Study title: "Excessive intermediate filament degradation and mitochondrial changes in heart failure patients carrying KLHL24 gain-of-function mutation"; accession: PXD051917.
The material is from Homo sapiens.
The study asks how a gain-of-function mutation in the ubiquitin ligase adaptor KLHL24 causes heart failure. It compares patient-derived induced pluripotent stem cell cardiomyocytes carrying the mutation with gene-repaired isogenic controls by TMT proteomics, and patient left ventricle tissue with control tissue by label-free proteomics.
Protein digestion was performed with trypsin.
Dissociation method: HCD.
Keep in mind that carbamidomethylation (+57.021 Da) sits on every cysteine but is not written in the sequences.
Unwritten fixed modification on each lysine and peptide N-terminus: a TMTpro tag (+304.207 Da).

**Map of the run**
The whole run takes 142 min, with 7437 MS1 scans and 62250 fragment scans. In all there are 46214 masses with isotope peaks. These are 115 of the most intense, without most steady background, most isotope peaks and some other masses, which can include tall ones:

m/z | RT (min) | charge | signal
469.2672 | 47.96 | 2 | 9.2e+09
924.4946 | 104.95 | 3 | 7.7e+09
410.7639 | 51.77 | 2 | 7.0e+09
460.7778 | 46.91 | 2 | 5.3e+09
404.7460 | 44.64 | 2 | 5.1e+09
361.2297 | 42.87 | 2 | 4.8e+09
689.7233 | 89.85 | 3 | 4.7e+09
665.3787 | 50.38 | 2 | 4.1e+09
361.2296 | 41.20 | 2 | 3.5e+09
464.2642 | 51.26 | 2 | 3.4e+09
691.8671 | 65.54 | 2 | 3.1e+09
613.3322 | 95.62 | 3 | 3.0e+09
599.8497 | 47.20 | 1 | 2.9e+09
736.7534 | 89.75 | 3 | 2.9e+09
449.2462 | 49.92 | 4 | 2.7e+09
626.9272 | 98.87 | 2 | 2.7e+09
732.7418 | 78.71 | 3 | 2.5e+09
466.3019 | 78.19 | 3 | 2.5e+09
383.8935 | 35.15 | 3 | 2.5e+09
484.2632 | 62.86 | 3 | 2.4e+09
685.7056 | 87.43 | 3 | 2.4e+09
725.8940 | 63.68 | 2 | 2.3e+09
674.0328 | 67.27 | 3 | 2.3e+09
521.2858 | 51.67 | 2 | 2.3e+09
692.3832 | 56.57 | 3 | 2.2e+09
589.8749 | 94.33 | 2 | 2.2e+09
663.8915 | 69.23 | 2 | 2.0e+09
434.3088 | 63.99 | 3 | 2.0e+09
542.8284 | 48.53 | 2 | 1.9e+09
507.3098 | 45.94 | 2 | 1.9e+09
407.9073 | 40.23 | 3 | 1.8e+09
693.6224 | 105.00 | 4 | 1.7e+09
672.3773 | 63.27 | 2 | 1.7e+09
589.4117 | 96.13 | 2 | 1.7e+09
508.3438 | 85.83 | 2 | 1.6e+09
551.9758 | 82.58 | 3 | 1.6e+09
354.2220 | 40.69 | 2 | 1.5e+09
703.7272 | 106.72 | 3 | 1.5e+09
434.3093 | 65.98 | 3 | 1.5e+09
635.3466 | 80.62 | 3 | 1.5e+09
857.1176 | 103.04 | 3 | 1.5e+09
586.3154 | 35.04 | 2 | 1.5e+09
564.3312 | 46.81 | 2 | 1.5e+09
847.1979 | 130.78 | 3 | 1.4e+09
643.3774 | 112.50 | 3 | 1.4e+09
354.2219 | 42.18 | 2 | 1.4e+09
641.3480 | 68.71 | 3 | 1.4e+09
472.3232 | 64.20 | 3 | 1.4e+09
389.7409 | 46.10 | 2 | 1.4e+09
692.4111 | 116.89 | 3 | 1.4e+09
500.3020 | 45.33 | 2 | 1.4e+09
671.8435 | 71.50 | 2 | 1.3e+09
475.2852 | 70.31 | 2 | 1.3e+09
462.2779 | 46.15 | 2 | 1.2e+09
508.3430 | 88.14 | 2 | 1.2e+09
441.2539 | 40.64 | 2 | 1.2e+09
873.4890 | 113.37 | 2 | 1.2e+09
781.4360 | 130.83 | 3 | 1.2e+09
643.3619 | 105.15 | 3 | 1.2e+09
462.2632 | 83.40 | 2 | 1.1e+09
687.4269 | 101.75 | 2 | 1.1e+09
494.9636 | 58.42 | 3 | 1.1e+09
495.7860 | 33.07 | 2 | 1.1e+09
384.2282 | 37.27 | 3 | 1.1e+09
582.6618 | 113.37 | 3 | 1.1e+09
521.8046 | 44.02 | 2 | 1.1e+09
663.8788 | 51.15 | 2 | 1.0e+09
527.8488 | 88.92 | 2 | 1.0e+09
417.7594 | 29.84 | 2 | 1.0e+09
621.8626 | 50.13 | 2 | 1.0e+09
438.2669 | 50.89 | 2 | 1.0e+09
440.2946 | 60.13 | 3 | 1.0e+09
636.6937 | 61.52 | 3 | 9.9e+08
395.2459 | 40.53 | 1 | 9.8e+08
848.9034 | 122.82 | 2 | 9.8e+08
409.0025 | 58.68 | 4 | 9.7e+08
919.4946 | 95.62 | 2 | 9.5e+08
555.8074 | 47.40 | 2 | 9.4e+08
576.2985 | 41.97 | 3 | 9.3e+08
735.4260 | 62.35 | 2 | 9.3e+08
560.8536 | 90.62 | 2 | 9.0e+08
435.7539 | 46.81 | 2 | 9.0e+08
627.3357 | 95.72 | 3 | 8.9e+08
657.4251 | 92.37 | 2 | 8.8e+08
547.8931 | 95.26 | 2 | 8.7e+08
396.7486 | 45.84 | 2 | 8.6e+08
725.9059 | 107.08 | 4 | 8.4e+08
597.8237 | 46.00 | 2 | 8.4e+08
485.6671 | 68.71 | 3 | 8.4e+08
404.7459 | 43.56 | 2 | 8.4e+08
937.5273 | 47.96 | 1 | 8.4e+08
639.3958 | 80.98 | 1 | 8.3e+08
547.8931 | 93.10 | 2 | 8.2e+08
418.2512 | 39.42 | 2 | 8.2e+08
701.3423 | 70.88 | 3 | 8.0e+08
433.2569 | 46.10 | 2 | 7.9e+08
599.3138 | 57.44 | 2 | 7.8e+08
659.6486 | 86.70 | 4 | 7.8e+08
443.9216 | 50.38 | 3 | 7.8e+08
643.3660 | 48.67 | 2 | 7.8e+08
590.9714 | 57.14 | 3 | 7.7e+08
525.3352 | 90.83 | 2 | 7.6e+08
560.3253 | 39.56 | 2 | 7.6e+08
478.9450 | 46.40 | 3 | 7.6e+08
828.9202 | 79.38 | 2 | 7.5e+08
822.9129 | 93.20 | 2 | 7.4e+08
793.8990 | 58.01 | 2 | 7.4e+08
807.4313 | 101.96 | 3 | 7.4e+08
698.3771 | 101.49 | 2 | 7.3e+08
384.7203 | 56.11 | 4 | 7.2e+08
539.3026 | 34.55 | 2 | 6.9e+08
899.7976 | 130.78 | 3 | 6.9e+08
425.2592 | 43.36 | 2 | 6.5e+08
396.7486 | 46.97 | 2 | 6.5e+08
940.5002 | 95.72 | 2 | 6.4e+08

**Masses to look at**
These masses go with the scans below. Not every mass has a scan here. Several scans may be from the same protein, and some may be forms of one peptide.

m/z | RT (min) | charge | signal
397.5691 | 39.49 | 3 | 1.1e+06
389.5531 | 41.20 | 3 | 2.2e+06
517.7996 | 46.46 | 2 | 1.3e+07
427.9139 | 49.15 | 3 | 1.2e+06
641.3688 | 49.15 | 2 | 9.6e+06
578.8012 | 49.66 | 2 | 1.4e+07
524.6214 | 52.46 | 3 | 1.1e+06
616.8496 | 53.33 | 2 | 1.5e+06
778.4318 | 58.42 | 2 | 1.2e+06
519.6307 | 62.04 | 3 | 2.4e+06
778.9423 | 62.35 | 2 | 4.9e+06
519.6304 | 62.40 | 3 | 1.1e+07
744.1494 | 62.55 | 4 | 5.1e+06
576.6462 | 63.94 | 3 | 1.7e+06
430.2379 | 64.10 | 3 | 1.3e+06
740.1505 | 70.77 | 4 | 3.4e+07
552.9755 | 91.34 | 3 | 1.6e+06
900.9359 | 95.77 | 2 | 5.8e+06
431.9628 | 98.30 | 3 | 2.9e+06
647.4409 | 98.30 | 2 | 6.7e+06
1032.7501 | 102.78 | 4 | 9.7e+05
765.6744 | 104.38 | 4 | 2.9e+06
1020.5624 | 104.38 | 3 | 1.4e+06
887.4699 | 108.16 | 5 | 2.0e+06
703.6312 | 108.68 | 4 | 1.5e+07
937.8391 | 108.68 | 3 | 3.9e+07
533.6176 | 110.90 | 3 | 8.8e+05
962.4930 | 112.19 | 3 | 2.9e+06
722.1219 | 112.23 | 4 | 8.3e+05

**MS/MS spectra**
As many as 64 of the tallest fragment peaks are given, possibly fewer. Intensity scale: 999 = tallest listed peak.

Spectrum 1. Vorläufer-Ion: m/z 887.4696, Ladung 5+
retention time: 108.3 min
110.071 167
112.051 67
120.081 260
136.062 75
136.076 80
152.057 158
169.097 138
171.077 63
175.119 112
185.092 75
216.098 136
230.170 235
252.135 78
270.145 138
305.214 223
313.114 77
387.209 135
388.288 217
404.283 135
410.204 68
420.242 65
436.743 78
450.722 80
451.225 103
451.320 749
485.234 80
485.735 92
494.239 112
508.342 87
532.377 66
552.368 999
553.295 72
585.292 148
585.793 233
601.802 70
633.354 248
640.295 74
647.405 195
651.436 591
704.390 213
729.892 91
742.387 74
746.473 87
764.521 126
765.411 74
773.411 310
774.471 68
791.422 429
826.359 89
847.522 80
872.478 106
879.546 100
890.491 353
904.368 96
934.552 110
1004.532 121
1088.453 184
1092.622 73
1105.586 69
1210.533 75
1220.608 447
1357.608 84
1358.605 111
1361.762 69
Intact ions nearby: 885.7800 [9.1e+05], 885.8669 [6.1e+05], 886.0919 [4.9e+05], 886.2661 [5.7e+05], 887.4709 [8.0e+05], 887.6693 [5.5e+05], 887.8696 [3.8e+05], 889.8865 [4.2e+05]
Ions assigned:
120.08: F immonium
169.10: internal PA
185.09: internal PS
216.10: internal NT
252.14: internal PAT-H2O
270.15: internal PAT
305.21: cleaved tag
404.28: b1
451.32: y1
532.38: internal VK
552.37: y2
633.35: b3
647.41: internal DVK
651.44: y3
704.39: b4
746.47: internal VDVK
764.52: y4
773.41: b5-H2O
791.42: b5
872.48: b6-H2O
879.55: y5
890.49: b6
1004.53: b7
1105.59: b8
1220.61: b9
Best match: VNDASVNTDPATSASTVDVKPSPSAAEADFDIVTK isolated at M+1 (high, 90%)

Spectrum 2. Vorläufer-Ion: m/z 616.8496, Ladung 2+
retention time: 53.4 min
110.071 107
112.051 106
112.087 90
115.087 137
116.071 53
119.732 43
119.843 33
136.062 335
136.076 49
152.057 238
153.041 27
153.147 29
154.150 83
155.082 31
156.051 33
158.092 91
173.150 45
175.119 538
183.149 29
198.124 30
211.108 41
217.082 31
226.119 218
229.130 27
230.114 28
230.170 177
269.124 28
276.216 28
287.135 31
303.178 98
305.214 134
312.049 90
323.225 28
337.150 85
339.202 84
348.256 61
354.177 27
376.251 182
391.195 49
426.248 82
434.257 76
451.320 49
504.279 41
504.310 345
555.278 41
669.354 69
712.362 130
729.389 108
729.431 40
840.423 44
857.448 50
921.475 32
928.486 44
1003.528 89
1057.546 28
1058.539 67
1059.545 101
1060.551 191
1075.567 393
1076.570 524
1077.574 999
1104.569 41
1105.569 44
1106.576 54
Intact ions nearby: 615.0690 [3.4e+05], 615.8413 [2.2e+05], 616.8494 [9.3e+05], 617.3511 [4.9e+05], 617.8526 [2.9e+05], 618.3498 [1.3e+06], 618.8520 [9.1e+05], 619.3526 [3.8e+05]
Ions assigned:
112.09: R-NH3 immonium
158.09: y1-NH3
175.12: y1
287.14: y2-NH3
305.21: cleaved tag
339.20: internal PQL
348.26: a1
354.18: internal QPQ
376.25: b1
391.20: y3
504.28: y4
504.31: b2
555.28: internal PQLSE
712.36: y6-NH3
729.39: y6
840.42: y7-NH3
857.45: y7
Best match: AQPQLSER (high, 95%)

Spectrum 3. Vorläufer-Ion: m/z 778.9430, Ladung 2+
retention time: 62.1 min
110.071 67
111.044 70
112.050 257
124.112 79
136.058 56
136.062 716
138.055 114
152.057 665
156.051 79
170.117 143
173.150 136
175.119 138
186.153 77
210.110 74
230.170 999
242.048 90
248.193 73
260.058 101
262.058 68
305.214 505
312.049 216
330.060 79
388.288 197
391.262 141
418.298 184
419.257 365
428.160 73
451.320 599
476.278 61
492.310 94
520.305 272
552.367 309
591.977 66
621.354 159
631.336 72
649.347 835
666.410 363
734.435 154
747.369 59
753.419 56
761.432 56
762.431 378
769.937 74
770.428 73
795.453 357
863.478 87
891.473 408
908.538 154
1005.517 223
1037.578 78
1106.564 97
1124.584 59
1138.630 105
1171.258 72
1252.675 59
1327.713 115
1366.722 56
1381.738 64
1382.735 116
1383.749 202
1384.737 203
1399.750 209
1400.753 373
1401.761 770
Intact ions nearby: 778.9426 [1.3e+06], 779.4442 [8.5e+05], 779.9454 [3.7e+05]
Ions assigned:
305.21: cleaved tag
391.26: a1
419.26: b1
451.32: y1
492.31: a2
520.31: b2
552.37: y2
621.35: a3
631.34: b3-H2O
649.35: b3
666.41: y3
734.44: a4
762.43: b4
769.94: precursor-H2O^2
770.43: precursor-NH3^2
795.45: y4
863.48: a5
891.47: b5
908.54: y5
1005.52: b6
1037.58: y6
1106.56: b7
1138.63: y7
Best match: NTEIENTK (very high, 99%)

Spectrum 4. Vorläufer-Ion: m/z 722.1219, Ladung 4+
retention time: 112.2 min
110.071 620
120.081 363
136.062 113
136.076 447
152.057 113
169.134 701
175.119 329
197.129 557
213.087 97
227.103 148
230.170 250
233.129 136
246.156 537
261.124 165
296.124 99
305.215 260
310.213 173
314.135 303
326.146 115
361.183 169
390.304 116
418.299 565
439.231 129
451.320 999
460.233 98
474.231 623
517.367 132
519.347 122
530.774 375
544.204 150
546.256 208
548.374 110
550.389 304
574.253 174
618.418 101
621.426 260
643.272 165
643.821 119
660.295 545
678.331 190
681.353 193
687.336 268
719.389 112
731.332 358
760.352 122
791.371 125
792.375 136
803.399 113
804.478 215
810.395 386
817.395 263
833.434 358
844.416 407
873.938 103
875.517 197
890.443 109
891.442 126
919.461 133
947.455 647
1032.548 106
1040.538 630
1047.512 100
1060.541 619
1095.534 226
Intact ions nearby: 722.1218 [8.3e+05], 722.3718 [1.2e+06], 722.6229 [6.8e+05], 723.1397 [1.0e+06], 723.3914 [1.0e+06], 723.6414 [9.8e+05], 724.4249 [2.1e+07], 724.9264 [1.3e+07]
Ions assigned:
110.07: H immonium
120.08: F immonium
136.08: Y immonium
169.13: internal VP-CO
175.12: y1
197.13: internal VP
227.10: internal PE
233.13: internal PY-CO
246.16: y2
261.12: internal PY
296.12: internal PES-H2O
305.22: cleaved tag
310.21: internal LVP
314.14: internal PES
361.18: y3
474.23: b5^2
530.77: b6^2
574.25: internal PESPY
643.27: y6-NH3
643.82: b8^2
660.30: y6
678.33: b9-H2O^2
681.35: b3
687.34: b9^2
731.33: y7
810.40: b4
817.40: b11^2
844.42: y8
873.94: b12^2
919.46: a5
947.46: b5
1032.55: a6
1040.54: y10
1060.54: b6
Best match: FNDEHIPESPYLVPVIAPSDDAR (very high, 99%)

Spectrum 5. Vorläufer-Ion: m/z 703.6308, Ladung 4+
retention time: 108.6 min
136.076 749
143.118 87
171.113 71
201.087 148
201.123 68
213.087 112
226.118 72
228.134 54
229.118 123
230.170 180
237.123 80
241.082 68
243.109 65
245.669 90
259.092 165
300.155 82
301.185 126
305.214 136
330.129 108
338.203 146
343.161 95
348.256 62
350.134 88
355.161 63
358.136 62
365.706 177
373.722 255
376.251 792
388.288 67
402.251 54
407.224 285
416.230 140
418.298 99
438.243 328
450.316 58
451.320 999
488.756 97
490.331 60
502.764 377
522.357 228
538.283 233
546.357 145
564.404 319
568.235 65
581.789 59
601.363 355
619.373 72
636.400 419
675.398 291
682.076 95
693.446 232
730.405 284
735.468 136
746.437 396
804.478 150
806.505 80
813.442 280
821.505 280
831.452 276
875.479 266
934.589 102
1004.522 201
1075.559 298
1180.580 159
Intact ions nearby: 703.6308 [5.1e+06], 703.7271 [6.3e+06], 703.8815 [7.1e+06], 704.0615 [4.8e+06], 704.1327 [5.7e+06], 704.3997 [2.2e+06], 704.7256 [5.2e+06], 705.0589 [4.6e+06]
Ions assigned:
136.08: Y immonium
143.12: internal IG-CO
171.11: internal IG
201.12: internal DI-CO
226.12: internal PQ
228.13: internal IGG
229.12: internal DI
243.11: internal NQ
300.16: internal ADI
305.21: cleaved tag
343.16: internal LDN
348.26: a1
350.13: internal YAD
355.16: internal PQE
358.14: internal DNQ
376.25: b1
402.25: y4-H2O^2
451.32: y1
564.40: y2
601.36: b3
693.45: y3
730.41: b4
804.48: y4-NH3
813.44: b5-H2O
821.51: y4
831.45: b5
934.59: y5
1180.58: b8
Best match: APQETYADIGGLDNQIQEIK (very high, 99%)
Likely interfering peptide: LQEAEEAVEAVNAK, 3+, precursor 703.73. Ions: y2 522.36, b2 546.36, y3 636.40, b3 675.40, y4 735.47, b4 746.44, y5 806.51, b5 875.48, b6 1004.52, b7 1075.56

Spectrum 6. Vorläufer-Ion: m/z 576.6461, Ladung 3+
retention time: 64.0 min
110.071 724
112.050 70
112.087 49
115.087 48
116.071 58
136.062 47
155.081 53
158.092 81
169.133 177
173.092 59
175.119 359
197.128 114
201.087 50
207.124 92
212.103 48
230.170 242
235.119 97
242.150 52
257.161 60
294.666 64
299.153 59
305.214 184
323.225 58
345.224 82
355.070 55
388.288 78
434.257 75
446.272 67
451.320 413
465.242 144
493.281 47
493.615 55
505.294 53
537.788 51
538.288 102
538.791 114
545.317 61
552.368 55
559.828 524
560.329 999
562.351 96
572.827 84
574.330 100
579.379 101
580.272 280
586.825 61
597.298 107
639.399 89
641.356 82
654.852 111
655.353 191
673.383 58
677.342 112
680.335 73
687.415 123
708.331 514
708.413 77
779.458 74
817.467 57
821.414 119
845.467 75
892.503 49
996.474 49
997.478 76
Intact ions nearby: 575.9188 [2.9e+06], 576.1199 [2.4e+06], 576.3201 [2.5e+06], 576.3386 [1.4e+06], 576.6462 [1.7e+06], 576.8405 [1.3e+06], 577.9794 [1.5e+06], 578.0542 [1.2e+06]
Ions assigned:
305.21: cleaved tag
451.32: y1
465.24: b1
562.35: y2-NH3
579.38: y2
580.27: b2
680.34: a3
708.33: b3
779.46: y4
821.41: b4
Best match: CDQLQAEQK (very high, 99%)

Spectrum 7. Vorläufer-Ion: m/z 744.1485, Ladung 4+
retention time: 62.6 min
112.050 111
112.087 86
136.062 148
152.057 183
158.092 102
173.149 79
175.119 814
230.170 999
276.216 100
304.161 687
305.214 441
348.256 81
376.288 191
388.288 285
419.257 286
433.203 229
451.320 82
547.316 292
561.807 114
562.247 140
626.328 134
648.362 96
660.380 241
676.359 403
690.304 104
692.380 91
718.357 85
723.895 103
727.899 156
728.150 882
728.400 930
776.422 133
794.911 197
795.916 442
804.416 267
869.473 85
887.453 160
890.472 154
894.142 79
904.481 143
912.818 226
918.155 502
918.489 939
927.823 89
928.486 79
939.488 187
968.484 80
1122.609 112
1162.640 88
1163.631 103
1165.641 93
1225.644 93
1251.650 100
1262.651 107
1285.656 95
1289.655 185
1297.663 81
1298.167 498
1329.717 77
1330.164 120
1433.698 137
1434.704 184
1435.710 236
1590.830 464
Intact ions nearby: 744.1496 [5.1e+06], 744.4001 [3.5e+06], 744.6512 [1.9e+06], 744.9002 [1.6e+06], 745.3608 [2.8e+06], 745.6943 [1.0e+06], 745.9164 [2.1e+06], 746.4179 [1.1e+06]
Ions assigned:
112.09: R-NH3 immonium
158.09: y1-NH3
175.12: y1
304.16: y2
305.21: cleaved tag
419.26: b1
433.20: y3
547.32: b2
561.81: y6^2
562.25: y4
626.33: y7^2
648.36: a3
676.36: b3
690.30: y5
692.38: b6^2
728.15: precursor-CH4SO^4
728.40: precursor-CH4SO^4 isotope
776.42: a4
795.92: y10^2
804.42: b4
887.45: b5-CH4SO
1122.61: y6
1251.65: y7
1590.83: y10
Best match: NQEQM(ox)KPLEEKQEEER (very high, 99%)

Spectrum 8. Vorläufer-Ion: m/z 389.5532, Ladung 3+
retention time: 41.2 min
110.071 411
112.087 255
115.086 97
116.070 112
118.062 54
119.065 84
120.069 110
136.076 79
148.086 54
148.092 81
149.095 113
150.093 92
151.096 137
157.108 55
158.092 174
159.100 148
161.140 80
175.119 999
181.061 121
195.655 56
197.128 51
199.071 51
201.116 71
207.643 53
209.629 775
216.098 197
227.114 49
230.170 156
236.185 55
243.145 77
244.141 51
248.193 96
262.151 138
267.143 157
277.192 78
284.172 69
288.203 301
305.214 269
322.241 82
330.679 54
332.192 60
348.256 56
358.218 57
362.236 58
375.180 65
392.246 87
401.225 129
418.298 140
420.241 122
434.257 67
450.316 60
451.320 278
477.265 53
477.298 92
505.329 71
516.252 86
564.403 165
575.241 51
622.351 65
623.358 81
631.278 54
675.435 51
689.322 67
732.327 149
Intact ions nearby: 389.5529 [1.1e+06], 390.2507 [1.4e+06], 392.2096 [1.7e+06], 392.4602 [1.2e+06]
Ions assigned:
112.09: R-NH3 immonium
157.11: y1-H2O
158.09: y1-NH3
175.12: y1
201.12: y3-NH3^2
209.63: y3^2
267.14: y4^2
305.21: cleaved tag
375.18: y6^2
401.23: y3-NH3
418.30: b1
516.25: y4-NH3
631.28: y5-NH3
732.33: y6-NH3
Best match: ITDDSRR (very high, 98%)

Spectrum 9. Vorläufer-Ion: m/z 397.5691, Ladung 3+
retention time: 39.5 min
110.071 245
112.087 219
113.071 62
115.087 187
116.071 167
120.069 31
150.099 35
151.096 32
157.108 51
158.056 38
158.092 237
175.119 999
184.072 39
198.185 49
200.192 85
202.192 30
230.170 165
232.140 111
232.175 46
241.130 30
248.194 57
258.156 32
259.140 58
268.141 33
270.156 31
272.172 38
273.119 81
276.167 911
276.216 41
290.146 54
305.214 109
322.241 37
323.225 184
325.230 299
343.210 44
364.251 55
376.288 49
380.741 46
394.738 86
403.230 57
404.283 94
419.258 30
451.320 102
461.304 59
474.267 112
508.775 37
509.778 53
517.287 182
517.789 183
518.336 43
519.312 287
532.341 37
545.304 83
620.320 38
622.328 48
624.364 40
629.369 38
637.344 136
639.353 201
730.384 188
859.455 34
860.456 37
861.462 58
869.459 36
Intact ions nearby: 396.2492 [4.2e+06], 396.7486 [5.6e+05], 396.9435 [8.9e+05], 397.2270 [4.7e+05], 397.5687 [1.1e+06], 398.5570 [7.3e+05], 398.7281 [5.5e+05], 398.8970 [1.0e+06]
Ions assigned:
112.09: R-NH3 immonium
157.11: y1-H2O
158.09: y1-NH3
175.12: y1
273.12: y2-NH3
290.15: y2
305.21: cleaved tag
394.74: b5^2
403.23: y3
474.27: y4
518.34: b2
545.30: y5
629.37: b3-NH3
730.38: y7
Best match: RGQAALDR (very high, 99%)

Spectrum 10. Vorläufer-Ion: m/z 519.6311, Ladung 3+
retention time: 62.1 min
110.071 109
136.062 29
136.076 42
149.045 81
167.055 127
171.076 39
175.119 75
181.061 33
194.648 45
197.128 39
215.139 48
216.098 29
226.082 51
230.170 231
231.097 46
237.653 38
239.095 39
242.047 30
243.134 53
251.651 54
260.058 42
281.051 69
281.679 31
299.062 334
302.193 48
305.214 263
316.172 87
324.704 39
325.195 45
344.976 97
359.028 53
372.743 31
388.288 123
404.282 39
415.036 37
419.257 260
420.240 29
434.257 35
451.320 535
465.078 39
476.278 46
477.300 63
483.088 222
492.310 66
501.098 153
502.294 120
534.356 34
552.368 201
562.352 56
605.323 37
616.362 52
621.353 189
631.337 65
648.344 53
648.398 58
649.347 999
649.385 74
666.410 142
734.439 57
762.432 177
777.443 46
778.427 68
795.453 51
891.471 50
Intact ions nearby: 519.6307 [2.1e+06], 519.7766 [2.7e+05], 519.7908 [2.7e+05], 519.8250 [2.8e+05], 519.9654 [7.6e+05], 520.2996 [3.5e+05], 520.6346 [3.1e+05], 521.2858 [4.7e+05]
The same neutral mass as scan 3, in a different charge state and at about the same time. Recurring here: scan 3's b1, b3, b4, b5, y1, y2, y3 and y4.
Ions assigned:
215.14: internal EI-CO
216.10: internal NT
231.10: internal TE
243.13: internal EI
305.21: cleaved tag
324.70: y3-H2O^2
325.20: y3-NH3^2
419.26: b1
451.32: y1
492.31: a2
502.29: b2-H2O
534.36: y2-H2O
552.37: y2
621.35: a3
631.34: b3-H2O
648.40: y3-H2O
649.35: b3
649.39: y3-NH3
666.41: y3
734.44: a4
762.43: b4
777.44: y4-H2O
778.43: y4-NH3
795.45: y4
891.47: b5
Best match: NTEIENTK (very high, 99%)

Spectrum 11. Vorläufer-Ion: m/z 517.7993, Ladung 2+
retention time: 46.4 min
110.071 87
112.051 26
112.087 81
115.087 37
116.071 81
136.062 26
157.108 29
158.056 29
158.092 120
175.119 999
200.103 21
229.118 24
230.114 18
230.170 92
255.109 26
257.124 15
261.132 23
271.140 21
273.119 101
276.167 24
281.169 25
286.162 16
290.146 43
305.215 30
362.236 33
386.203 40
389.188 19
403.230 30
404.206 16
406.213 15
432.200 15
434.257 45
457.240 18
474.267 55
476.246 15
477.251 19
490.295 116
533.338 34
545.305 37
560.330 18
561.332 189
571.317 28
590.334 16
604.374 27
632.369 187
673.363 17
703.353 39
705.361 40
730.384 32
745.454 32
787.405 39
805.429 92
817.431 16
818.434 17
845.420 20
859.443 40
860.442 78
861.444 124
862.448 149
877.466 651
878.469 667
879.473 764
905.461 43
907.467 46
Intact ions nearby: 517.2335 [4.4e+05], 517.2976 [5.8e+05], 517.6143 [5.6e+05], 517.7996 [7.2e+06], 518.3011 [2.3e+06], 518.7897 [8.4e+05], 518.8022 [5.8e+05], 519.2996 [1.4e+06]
Relative to scan 9, this peptide measures about 156.10 Da lighter. Shared peaks include that scan's y1, y2, y3, y4 and y5. Shifted by that mass: that scan's b2 to 362.24 (b1 here).
Ions assigned:
112.09: R-NH3 immonium
157.11: y1-H2O
158.09: y1-NH3
175.12: y1
271.14: internal QAA
273.12: y2-NH3
290.15: y2
305.22: cleaved tag
362.24: b1
386.20: y3-NH3
403.23: y3
457.24: y4-NH3
474.27: y4
490.30: b2
533.34: a3
545.31: y5
561.33: b3
604.37: a4
632.37: b4
673.36: y6
745.45: b5
Best match: GQAALDR (very high, 99%)

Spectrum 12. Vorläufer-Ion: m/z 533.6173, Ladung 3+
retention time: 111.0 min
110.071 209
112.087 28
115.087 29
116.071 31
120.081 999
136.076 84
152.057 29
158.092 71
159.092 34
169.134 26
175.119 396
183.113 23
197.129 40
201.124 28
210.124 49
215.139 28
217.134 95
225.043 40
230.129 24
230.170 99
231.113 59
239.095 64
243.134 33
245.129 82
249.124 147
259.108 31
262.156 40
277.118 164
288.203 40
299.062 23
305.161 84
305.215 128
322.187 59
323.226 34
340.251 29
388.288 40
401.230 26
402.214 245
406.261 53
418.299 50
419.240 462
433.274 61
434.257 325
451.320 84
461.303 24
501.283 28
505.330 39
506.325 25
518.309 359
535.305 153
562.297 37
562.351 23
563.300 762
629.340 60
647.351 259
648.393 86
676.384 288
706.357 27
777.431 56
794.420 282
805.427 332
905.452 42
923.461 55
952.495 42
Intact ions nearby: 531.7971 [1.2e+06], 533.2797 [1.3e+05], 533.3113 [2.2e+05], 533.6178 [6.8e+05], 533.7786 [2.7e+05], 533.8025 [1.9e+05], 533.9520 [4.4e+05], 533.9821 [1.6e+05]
Ions assigned:
112.09: R-NH3 immonium
120.08: F immonium
158.09: y1-NH3
169.13: internal VP-CO
175.12: y1
197.13: internal VP
210.12: y3^2
215.14: internal EL-CO
217.13: internal PF-CO
243.13: internal EL
245.13: internal PF
249.12: internal EF-CO
259.11: internal EF-H2O
277.12: internal EF
305.16: y2-NH3
305.22: cleaved tag
322.19: y2
401.23: y3-H2O
402.21: y3-NH3
406.26: a1
419.24: y3
434.26: b1
501.28: y4-NH3
518.31: y4
535.31: a2
563.30: b2
629.34: y5-H2O
647.35: y5
648.39: a3
676.38: b3
777.43: a4
794.42: y6
805.43: b4
905.45: y7-H2O
923.46: y7
952.50: b5
Best match: EELEFEVPFR (very high, 99%)

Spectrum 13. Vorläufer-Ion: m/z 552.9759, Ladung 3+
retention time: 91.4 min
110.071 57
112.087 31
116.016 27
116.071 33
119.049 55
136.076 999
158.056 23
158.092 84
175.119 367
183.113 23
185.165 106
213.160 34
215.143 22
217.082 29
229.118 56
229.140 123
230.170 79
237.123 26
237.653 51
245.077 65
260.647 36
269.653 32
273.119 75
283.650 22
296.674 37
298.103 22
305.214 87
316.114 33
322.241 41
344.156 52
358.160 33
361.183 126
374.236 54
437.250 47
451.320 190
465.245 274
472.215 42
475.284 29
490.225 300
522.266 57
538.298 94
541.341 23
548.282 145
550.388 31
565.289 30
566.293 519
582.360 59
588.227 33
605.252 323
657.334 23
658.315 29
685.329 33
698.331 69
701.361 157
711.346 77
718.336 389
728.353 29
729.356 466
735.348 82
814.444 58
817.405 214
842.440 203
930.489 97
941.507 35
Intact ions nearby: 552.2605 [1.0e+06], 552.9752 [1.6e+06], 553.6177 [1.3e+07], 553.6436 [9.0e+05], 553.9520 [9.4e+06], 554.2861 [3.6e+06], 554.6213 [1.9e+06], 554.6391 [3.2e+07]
Ions assigned:
305.21: cleaved tag
451.32: y1
582.36: y2
735.35: b4
Best match: EDGELNLMK (very low, 25%); or something else (moderate, 75%)
Likely interfering peptide: CTYLVLDEADR, 3+, precursor 553.62. Ions: y1 175.12, y3 361.18, y4 490.23, b2 566.29, y5 605.25, y6 718.34, b3 729.36, y7 817.41, b4 842.44, y8 930.49, b5 941.51

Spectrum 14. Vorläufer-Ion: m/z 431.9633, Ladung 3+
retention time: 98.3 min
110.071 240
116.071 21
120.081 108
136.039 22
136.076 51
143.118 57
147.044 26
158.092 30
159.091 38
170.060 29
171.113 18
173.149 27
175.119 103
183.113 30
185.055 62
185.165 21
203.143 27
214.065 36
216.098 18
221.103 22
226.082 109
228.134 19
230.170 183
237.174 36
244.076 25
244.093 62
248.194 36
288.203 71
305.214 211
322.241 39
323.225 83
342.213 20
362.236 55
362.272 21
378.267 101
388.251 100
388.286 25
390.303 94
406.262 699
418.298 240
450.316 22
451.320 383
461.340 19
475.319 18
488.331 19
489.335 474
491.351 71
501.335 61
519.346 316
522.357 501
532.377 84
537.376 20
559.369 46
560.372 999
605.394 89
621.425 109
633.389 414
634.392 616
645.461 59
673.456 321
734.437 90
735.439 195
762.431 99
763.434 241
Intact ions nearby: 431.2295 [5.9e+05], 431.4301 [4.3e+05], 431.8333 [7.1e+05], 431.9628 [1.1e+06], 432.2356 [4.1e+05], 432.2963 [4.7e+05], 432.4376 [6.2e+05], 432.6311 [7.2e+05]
Ions assigned:
305.21: cleaved tag
390.30: a1
418.30: b1
451.32: y1
461.34: a2
489.34: b2
522.36: y2
532.38: a3
560.37: b3
621.43: y3
645.46: a4
673.46: b4
Best match: LAAIVAK (very high, 98%)

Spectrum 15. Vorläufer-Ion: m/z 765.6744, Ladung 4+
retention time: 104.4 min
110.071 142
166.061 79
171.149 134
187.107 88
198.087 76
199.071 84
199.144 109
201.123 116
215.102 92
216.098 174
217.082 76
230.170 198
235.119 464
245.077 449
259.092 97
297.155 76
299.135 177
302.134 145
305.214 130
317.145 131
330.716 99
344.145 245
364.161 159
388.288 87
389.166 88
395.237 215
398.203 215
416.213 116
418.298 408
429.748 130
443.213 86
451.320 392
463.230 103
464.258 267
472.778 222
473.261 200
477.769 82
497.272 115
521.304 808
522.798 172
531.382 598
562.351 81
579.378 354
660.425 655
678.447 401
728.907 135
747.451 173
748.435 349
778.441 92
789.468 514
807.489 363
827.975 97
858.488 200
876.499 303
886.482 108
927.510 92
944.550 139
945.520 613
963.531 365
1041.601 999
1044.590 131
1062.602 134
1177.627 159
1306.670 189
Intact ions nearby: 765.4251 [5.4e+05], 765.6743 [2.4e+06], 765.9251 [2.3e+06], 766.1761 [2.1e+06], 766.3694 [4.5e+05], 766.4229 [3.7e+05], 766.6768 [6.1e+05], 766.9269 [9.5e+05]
Ions assigned:
110.07: H immonium
171.15: internal VV-CO
187.11: internal SV
198.09: internal TN-H2O
199.07: internal ES-H2O
199.14: internal VV
201.12: internal VT
215.10: internal VD
216.10: internal TN
217.08: internal ES
235.12: internal PH
245.08: internal DE
259.09: internal EE
299.14: internal TNT-H2O
302.13: internal SVD
305.21: cleaved tag
317.15: internal TNT
344.15: internal VDE
364.16: internal PHE
389.17: internal SSVD
416.21: internal VTNT
418.30: b1
443.21: internal VDEV
451.32: y1
463.23: internal VPHE
472.78: y5^2
521.30: y6^2
531.38: b2
562.35: y2-NH3
579.38: y2
660.43: b3
678.45: y3
728.91: y10^2
778.44: y11^2
789.47: b4
807.49: y4
827.98: y12^2
858.49: b5-H2O
876.50: b5
944.55: y5
945.52: b6-H2O
963.53: b6
1041.60: y6
1044.59: b7-H2O
1062.60: b7
1177.63: b8
1306.67: b9
Best match: LIEESSVDEVVVTNTVPHEVQK (very high, 99%)

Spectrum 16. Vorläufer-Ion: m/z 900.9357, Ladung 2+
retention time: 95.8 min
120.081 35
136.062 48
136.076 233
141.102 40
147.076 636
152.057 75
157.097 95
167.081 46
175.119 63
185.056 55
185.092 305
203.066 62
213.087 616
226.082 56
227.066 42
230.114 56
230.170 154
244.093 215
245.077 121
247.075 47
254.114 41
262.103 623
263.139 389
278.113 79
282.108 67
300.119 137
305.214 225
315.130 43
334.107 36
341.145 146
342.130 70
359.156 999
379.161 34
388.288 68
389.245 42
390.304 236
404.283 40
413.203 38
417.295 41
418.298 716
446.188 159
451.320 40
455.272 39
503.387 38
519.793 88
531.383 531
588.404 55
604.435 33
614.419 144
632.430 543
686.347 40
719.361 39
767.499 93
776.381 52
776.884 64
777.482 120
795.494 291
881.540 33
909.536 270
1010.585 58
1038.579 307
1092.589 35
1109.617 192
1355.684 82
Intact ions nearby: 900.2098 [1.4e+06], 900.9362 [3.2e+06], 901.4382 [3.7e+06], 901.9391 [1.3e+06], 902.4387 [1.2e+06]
Ions assigned:
136.08: Y immonium
147.08: y1
157.10: internal SP-CO
167.08: internal SP-H2O
185.06: internal DS-H2O
185.09: internal SP
203.07: internal DS
213.09: internal PD
244.09: y2-H2O
245.08: y2-NH3
247.08: internal MD
262.10: y2
278.11: internal YN
282.11: internal DSP-H2O
300.12: internal DSP
305.21: cleaved tag
315.13: internal NEA
334.11: internal MDS
341.15: y3-H2O
342.13: y3-NH3
359.16: y3
379.16: internal TYN
390.30: a1
418.30: b1
446.19: y4
503.39: a2
531.38: b2
604.44: a3
614.42: b3-H2O
632.43: b3
767.50: a4
777.48: b4-H2O
795.49: b4
881.54: a5
909.54: b5
1010.59: a6
1038.58: b6
1092.59: b7-NH3
1109.62: b7
1355.68: b9
Best match: IITYNEAMDSPDQ (very high, 99%)

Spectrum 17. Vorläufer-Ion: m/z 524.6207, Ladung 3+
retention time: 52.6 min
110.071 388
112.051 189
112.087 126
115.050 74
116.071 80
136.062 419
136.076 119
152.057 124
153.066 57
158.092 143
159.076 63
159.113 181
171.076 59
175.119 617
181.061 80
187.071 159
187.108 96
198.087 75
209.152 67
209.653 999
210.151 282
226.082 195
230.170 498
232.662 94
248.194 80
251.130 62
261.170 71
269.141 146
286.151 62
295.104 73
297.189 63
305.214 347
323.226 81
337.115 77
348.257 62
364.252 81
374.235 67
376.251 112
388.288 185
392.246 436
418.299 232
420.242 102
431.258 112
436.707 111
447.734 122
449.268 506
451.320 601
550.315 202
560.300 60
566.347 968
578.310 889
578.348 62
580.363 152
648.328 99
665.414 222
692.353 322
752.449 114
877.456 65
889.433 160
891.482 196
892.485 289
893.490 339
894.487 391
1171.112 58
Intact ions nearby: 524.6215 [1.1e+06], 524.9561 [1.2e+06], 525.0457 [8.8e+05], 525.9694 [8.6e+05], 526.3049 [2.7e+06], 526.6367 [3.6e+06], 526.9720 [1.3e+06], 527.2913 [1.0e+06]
Ions assigned:
305.21: cleaved tag
364.25: a1
392.25: b1
431.26: b2-H2O
449.27: b2
451.32: y1
550.32: a3
560.30: b3-H2O
566.35: y2
578.31: b3
665.41: y3
692.35: b4
752.45: y4
889.43: b6-H2O
Best match: SGENQSVDK (very high, 99%)

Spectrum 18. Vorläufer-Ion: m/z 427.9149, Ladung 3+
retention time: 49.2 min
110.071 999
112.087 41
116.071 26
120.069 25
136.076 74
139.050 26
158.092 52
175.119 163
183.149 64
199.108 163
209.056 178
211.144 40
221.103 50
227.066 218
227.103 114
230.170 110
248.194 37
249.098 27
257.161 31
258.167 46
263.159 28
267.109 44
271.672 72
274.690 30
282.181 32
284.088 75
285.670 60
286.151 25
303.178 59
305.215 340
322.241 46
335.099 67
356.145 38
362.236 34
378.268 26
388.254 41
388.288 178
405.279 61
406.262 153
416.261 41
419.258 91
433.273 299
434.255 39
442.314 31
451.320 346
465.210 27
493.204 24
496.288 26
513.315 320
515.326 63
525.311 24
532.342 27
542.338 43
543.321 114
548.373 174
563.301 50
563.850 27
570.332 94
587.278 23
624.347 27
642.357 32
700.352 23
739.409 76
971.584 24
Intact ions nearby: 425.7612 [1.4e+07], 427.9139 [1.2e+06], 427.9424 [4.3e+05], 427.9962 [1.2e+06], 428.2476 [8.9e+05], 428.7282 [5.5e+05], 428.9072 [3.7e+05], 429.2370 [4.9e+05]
Ions assigned:
110.07: H immonium
112.09: R-NH3 immonium
158.09: y1-NH3
175.12: y1
257.16: y5^2
263.16: b2-H2O^2
282.18: internal PLA
286.15: y3-NH3
303.18: y3
305.22: cleaved tag
378.27: a1
406.26: b1
416.26: y4
496.29: y5-NH3
513.32: y5
515.33: a2
525.31: b2-H2O
543.32: b2
624.35: y6-H2O
642.36: y6
739.41: y7
Best match: THPEPLAGR (high, 90%)

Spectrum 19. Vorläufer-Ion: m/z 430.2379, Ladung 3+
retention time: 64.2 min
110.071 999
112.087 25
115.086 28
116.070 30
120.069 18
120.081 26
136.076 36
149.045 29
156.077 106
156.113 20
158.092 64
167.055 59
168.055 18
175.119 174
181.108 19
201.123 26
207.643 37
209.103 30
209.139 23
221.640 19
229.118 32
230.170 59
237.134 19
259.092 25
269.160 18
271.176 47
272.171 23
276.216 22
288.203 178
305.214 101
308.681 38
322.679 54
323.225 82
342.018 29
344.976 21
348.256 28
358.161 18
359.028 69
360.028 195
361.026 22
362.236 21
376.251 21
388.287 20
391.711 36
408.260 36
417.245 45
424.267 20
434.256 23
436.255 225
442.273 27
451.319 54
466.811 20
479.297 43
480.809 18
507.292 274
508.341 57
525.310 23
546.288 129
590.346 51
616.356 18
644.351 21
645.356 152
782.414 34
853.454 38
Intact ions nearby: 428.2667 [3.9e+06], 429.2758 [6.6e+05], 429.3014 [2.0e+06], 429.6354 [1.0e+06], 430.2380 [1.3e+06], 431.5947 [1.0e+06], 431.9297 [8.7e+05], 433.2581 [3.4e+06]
Ions assigned:
110.07: H immonium
112.09: R-NH3 immonium
158.09: y1-NH3
175.12: y1
181.11: internal AH-CO
201.12: internal VE-CO
209.10: internal AH
209.14: internal HV-CO
229.12: internal VE
237.13: internal HV
259.09: internal EE
271.18: y2-NH3
288.20: y2
305.21: cleaved tag
322.68: b3^2
358.16: internal VEE
391.71: y6^2
408.26: a1
417.25: y3
436.26: b1
479.30: a2
507.29: b2
546.29: y4
616.36: a3
644.35: b3
645.36: y5
782.41: y6
853.45: y7
Best match: MAHVEELR (very high, 99%)

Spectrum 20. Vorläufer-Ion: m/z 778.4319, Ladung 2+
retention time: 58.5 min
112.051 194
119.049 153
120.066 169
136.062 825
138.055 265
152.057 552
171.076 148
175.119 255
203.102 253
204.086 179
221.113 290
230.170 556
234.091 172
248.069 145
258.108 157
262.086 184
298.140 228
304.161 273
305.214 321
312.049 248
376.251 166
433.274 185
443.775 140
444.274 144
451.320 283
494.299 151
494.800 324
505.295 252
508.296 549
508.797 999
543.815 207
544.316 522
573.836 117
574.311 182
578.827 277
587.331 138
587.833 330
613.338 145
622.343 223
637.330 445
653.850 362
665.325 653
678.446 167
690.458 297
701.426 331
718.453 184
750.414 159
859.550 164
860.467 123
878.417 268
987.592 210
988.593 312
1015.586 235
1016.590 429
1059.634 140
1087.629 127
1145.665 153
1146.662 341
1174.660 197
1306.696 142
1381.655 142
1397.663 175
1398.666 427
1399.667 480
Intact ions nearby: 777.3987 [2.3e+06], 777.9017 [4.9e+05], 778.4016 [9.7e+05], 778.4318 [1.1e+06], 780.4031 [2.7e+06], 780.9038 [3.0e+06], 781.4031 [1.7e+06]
Ions assigned:
305.21: cleaved tag
433.27: b1
451.32: y1
678.45: y3
878.42: b5
Best match: QSENDLNK (moderate, 75%); or QSDENNLK (very low, 15%)
More than one sequence is compatible with the scan.

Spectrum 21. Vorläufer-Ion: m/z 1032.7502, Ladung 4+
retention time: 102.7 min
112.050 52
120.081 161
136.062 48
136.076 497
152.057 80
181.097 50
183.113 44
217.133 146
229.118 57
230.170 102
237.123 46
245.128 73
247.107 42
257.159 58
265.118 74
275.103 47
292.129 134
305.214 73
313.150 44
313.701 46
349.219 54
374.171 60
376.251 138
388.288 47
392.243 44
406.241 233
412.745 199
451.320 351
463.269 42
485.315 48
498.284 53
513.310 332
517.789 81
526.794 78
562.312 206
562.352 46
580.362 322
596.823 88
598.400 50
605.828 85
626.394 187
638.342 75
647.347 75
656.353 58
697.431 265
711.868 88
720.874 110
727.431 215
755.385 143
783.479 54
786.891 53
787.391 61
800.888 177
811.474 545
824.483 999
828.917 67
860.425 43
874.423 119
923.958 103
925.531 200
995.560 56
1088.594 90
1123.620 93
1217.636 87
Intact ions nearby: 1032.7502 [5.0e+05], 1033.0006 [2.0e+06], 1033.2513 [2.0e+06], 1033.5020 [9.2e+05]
Ions assigned:
120.08: F immonium
136.08: Y immonium
217.13: internal PF-CO
229.12: internal VE
237.12: internal TY-CO
245.13: internal PF
247.11: internal TY-H2O
257.16: b2^2
265.12: internal TY
292.13: internal YQ
305.21: cleaved tag
313.15: internal PSGA
313.70: b3^2
349.22: b4^2
374.17: internal PFE
376.25: b1
406.24: b5^2
412.75: y4^2
451.32: y1
463.27: y5^2
485.32: a2
498.28: b7^2
513.31: b2
517.79: b8-H2O^2
526.79: b8^2
562.31: b9^2
562.35: y2-H2O
580.36: y2
596.82: b10-H2O^2
598.40: a3
605.83: b10^2
626.39: b3
647.35: b11-H2O^2
656.35: b11^2
697.43: b4
711.87: b12-H2O^2
720.87: b12^2
727.43: y3
783.48: a5
800.89: b13^2
811.47: b5
824.48: y4
874.42: b14^2
923.96: b15^2
925.53: y5
995.56: b7
1088.59: y6
1123.62: b9
1217.64: y7
Best match: AHIANPSGASTECFVTDNADGTYQVEYTPFEK (very high, 99%)

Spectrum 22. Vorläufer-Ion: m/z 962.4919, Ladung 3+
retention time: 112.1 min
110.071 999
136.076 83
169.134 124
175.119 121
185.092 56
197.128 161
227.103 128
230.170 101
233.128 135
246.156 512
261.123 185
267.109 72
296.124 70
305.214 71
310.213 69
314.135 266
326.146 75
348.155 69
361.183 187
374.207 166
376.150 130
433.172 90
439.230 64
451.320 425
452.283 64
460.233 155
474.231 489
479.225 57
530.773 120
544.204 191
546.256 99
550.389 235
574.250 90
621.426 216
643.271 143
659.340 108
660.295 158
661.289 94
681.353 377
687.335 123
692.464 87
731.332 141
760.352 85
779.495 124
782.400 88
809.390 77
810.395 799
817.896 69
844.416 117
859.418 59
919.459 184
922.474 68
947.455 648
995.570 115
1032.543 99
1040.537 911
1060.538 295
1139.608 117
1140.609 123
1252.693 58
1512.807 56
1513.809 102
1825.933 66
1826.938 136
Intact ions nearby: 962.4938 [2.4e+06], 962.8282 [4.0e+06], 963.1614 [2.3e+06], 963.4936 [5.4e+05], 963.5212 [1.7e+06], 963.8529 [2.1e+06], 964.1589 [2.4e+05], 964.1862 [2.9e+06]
Same neutral mass as scan 4, in a different charge state and at about the same time. Recurring here: scan 4's b9^2, y1, y2, y3, y6, y7, y8 and y10.
Ions assigned:
110.07: H immonium
136.08: Y immonium
169.13: internal VP-CO
175.12: y1
185.09: internal SP
197.13: internal VP
227.10: internal PE
233.13: internal PY-CO
246.16: y2
261.12: internal PY
267.11: internal EH
296.12: internal PES-H2O
305.21: cleaved tag
310.21: internal LVP
314.14: internal PES
348.16: internal SPY
361.18: y3
374.21: internal PYL
452.28: b1
474.23: b5^2
530.77: b6^2
574.25: internal PESPY
643.27: y6-NH3
660.30: y6
681.35: b3
687.34: b9^2
731.33: y7
782.40: a4
810.40: b4
844.42: y8
919.46: a5
947.46: b5
1032.54: a6
1040.54: y10
1060.54: b6
1139.61: y11
1140.61: y11 isotope
1252.69: y12
1512.81: y14
1513.81: y14 isotope
1825.93: y17
1826.94: y17 isotope
Best match: FNDEHIPESPYLVPVIAPSDDAR (very high, 99%)

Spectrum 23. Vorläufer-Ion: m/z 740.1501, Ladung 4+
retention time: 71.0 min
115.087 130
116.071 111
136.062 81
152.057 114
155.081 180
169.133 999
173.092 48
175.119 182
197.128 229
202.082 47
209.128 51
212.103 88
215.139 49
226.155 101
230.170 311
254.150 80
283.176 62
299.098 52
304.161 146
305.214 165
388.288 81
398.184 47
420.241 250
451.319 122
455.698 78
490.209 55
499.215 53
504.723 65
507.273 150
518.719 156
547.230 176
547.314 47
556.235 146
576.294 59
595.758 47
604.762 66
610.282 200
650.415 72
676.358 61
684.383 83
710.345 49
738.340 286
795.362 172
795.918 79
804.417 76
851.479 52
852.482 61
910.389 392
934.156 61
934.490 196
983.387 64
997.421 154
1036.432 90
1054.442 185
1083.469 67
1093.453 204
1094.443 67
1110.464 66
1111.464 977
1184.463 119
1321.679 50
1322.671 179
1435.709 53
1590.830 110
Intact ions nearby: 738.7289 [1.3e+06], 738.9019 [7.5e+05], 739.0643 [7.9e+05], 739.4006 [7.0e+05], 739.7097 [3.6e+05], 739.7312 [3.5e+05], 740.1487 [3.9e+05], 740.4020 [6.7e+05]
Compared with scan 7, the neutral mass is about 15.99 Da lighter. The peaks in common include scan 7's b2, b3, b4, y1, y2, y10 and y10^2. Shifted by that mass, divided by the ion's charge: that scan's b6^2 to 684.38.
Ions assigned:
175.12: y1
304.16: y2
305.21: cleaved tag
547.31: b2
676.36: b3
684.38: b6^2
795.92: y10^2
804.42: b4
1590.83: y10
Best match: NQEQMKPLEEKQEEER (high, 90%)

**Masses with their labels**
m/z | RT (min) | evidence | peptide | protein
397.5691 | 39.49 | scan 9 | RGQAALDR | RPL13A
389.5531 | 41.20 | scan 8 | ITDDSRR | FLNB
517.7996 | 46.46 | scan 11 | GQAALDR | RPL13A
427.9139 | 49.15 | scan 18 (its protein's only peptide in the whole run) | THPEPLAGR | TINF2 (rests on one peptide)
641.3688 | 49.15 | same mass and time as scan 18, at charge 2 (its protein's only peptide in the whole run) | THPEPLAGR | TINF2 (rests on one peptide)
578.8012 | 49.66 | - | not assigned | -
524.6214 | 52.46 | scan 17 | SGENQSVDK | NUFIP2
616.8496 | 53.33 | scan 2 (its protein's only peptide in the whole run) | AQPQLSER | FBXW5 (rests on one peptide)
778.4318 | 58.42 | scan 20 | QSENDLNK (uncertain) | ZC4H2, if the peptide is right
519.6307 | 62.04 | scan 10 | NTEIENTK | TAX1BP1
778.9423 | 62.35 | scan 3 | NTEIENTK | TAX1BP1
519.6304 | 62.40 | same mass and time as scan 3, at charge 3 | NTEIENTK | TAX1BP1
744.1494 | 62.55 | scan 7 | NQEQM(ox)KPLEEKQEEER | PSMC1
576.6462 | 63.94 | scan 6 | CDQLQAEQK | TAX1BP1
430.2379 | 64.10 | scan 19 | MAHVEELR | ZC4H2
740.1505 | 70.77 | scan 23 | NQEQMKPLEEKQEEER | PSMC1
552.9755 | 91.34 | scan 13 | EDGELNLMK (only a guess) | SUPT16H, if the peptide is right
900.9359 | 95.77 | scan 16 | IITYNEAMDSPDQ | NUFIP2
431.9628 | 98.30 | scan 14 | LAAIVAK | RPL13A
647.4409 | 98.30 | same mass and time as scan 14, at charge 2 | LAAIVAK | RPL13A
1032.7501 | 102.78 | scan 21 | AHIANPSGASTECFVTDNADGTYQVEYTPFEK | FLNB
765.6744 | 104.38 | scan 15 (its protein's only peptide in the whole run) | LIEESSVDEVVVTNTVPHEVQK | PRPSAP1 (rests on one peptide)
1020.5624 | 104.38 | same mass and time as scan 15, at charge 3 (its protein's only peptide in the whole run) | LIEESSVDEVVVTNTVPHEVQK | PRPSAP1 (rests on one peptide)
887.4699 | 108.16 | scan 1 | VNDASVNTDPATSASTVDVKPSPSAAEADFDIVTK isolated at M+1 | TAX1BP1
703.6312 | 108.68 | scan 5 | APQETYADIGGLDNQIQEIK | PSMC1
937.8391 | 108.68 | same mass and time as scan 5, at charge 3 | APQETYADIGGLDNQIQEIK | PSMC1
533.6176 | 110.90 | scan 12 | EELEFEVPFR | SUPT16H
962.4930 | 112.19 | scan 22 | FNDEHIPESPYLVPVIAPSDDAR | FLNB
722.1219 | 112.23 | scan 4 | FNDEHIPESPYLVPVIAPSDDAR | FLNB

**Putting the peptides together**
- Scans 1, 3, 6 and 10: 3 peptides of Tax1-binding protein 1 (TAX1BP1, Q86VP1). These scans cover residues 196-204, 289-296 and 487-521 of its 789 residues.
- Scans 4, 8, 21 and 22: 3 peptides of Filamin-B (FLNB, O75369). These scans cover residues 1268-1299, 1908-1914 and 2266-2288 of its 2602 residues.
- Scans 5, 7 and 23: 2 peptides of 26S proteasome regulatory subunit 4 (PSMC1, P62191). These scans cover residues 81-96 and 179-198 of its 440 residues.
- Scans 9, 11 and 14: 3 peptides of Large ribosomal subunit protein uL13 (RPL13A, P40429). These scans cover residues 19-25 and 94-101 of its 203 residues.
- Scans 16 and 17: 2 peptides of FMR1-interacting protein NUFIP2 (NUFIP2, Q7Z417). These scans cover residues 172-180 and 683-695 of its 695 residues.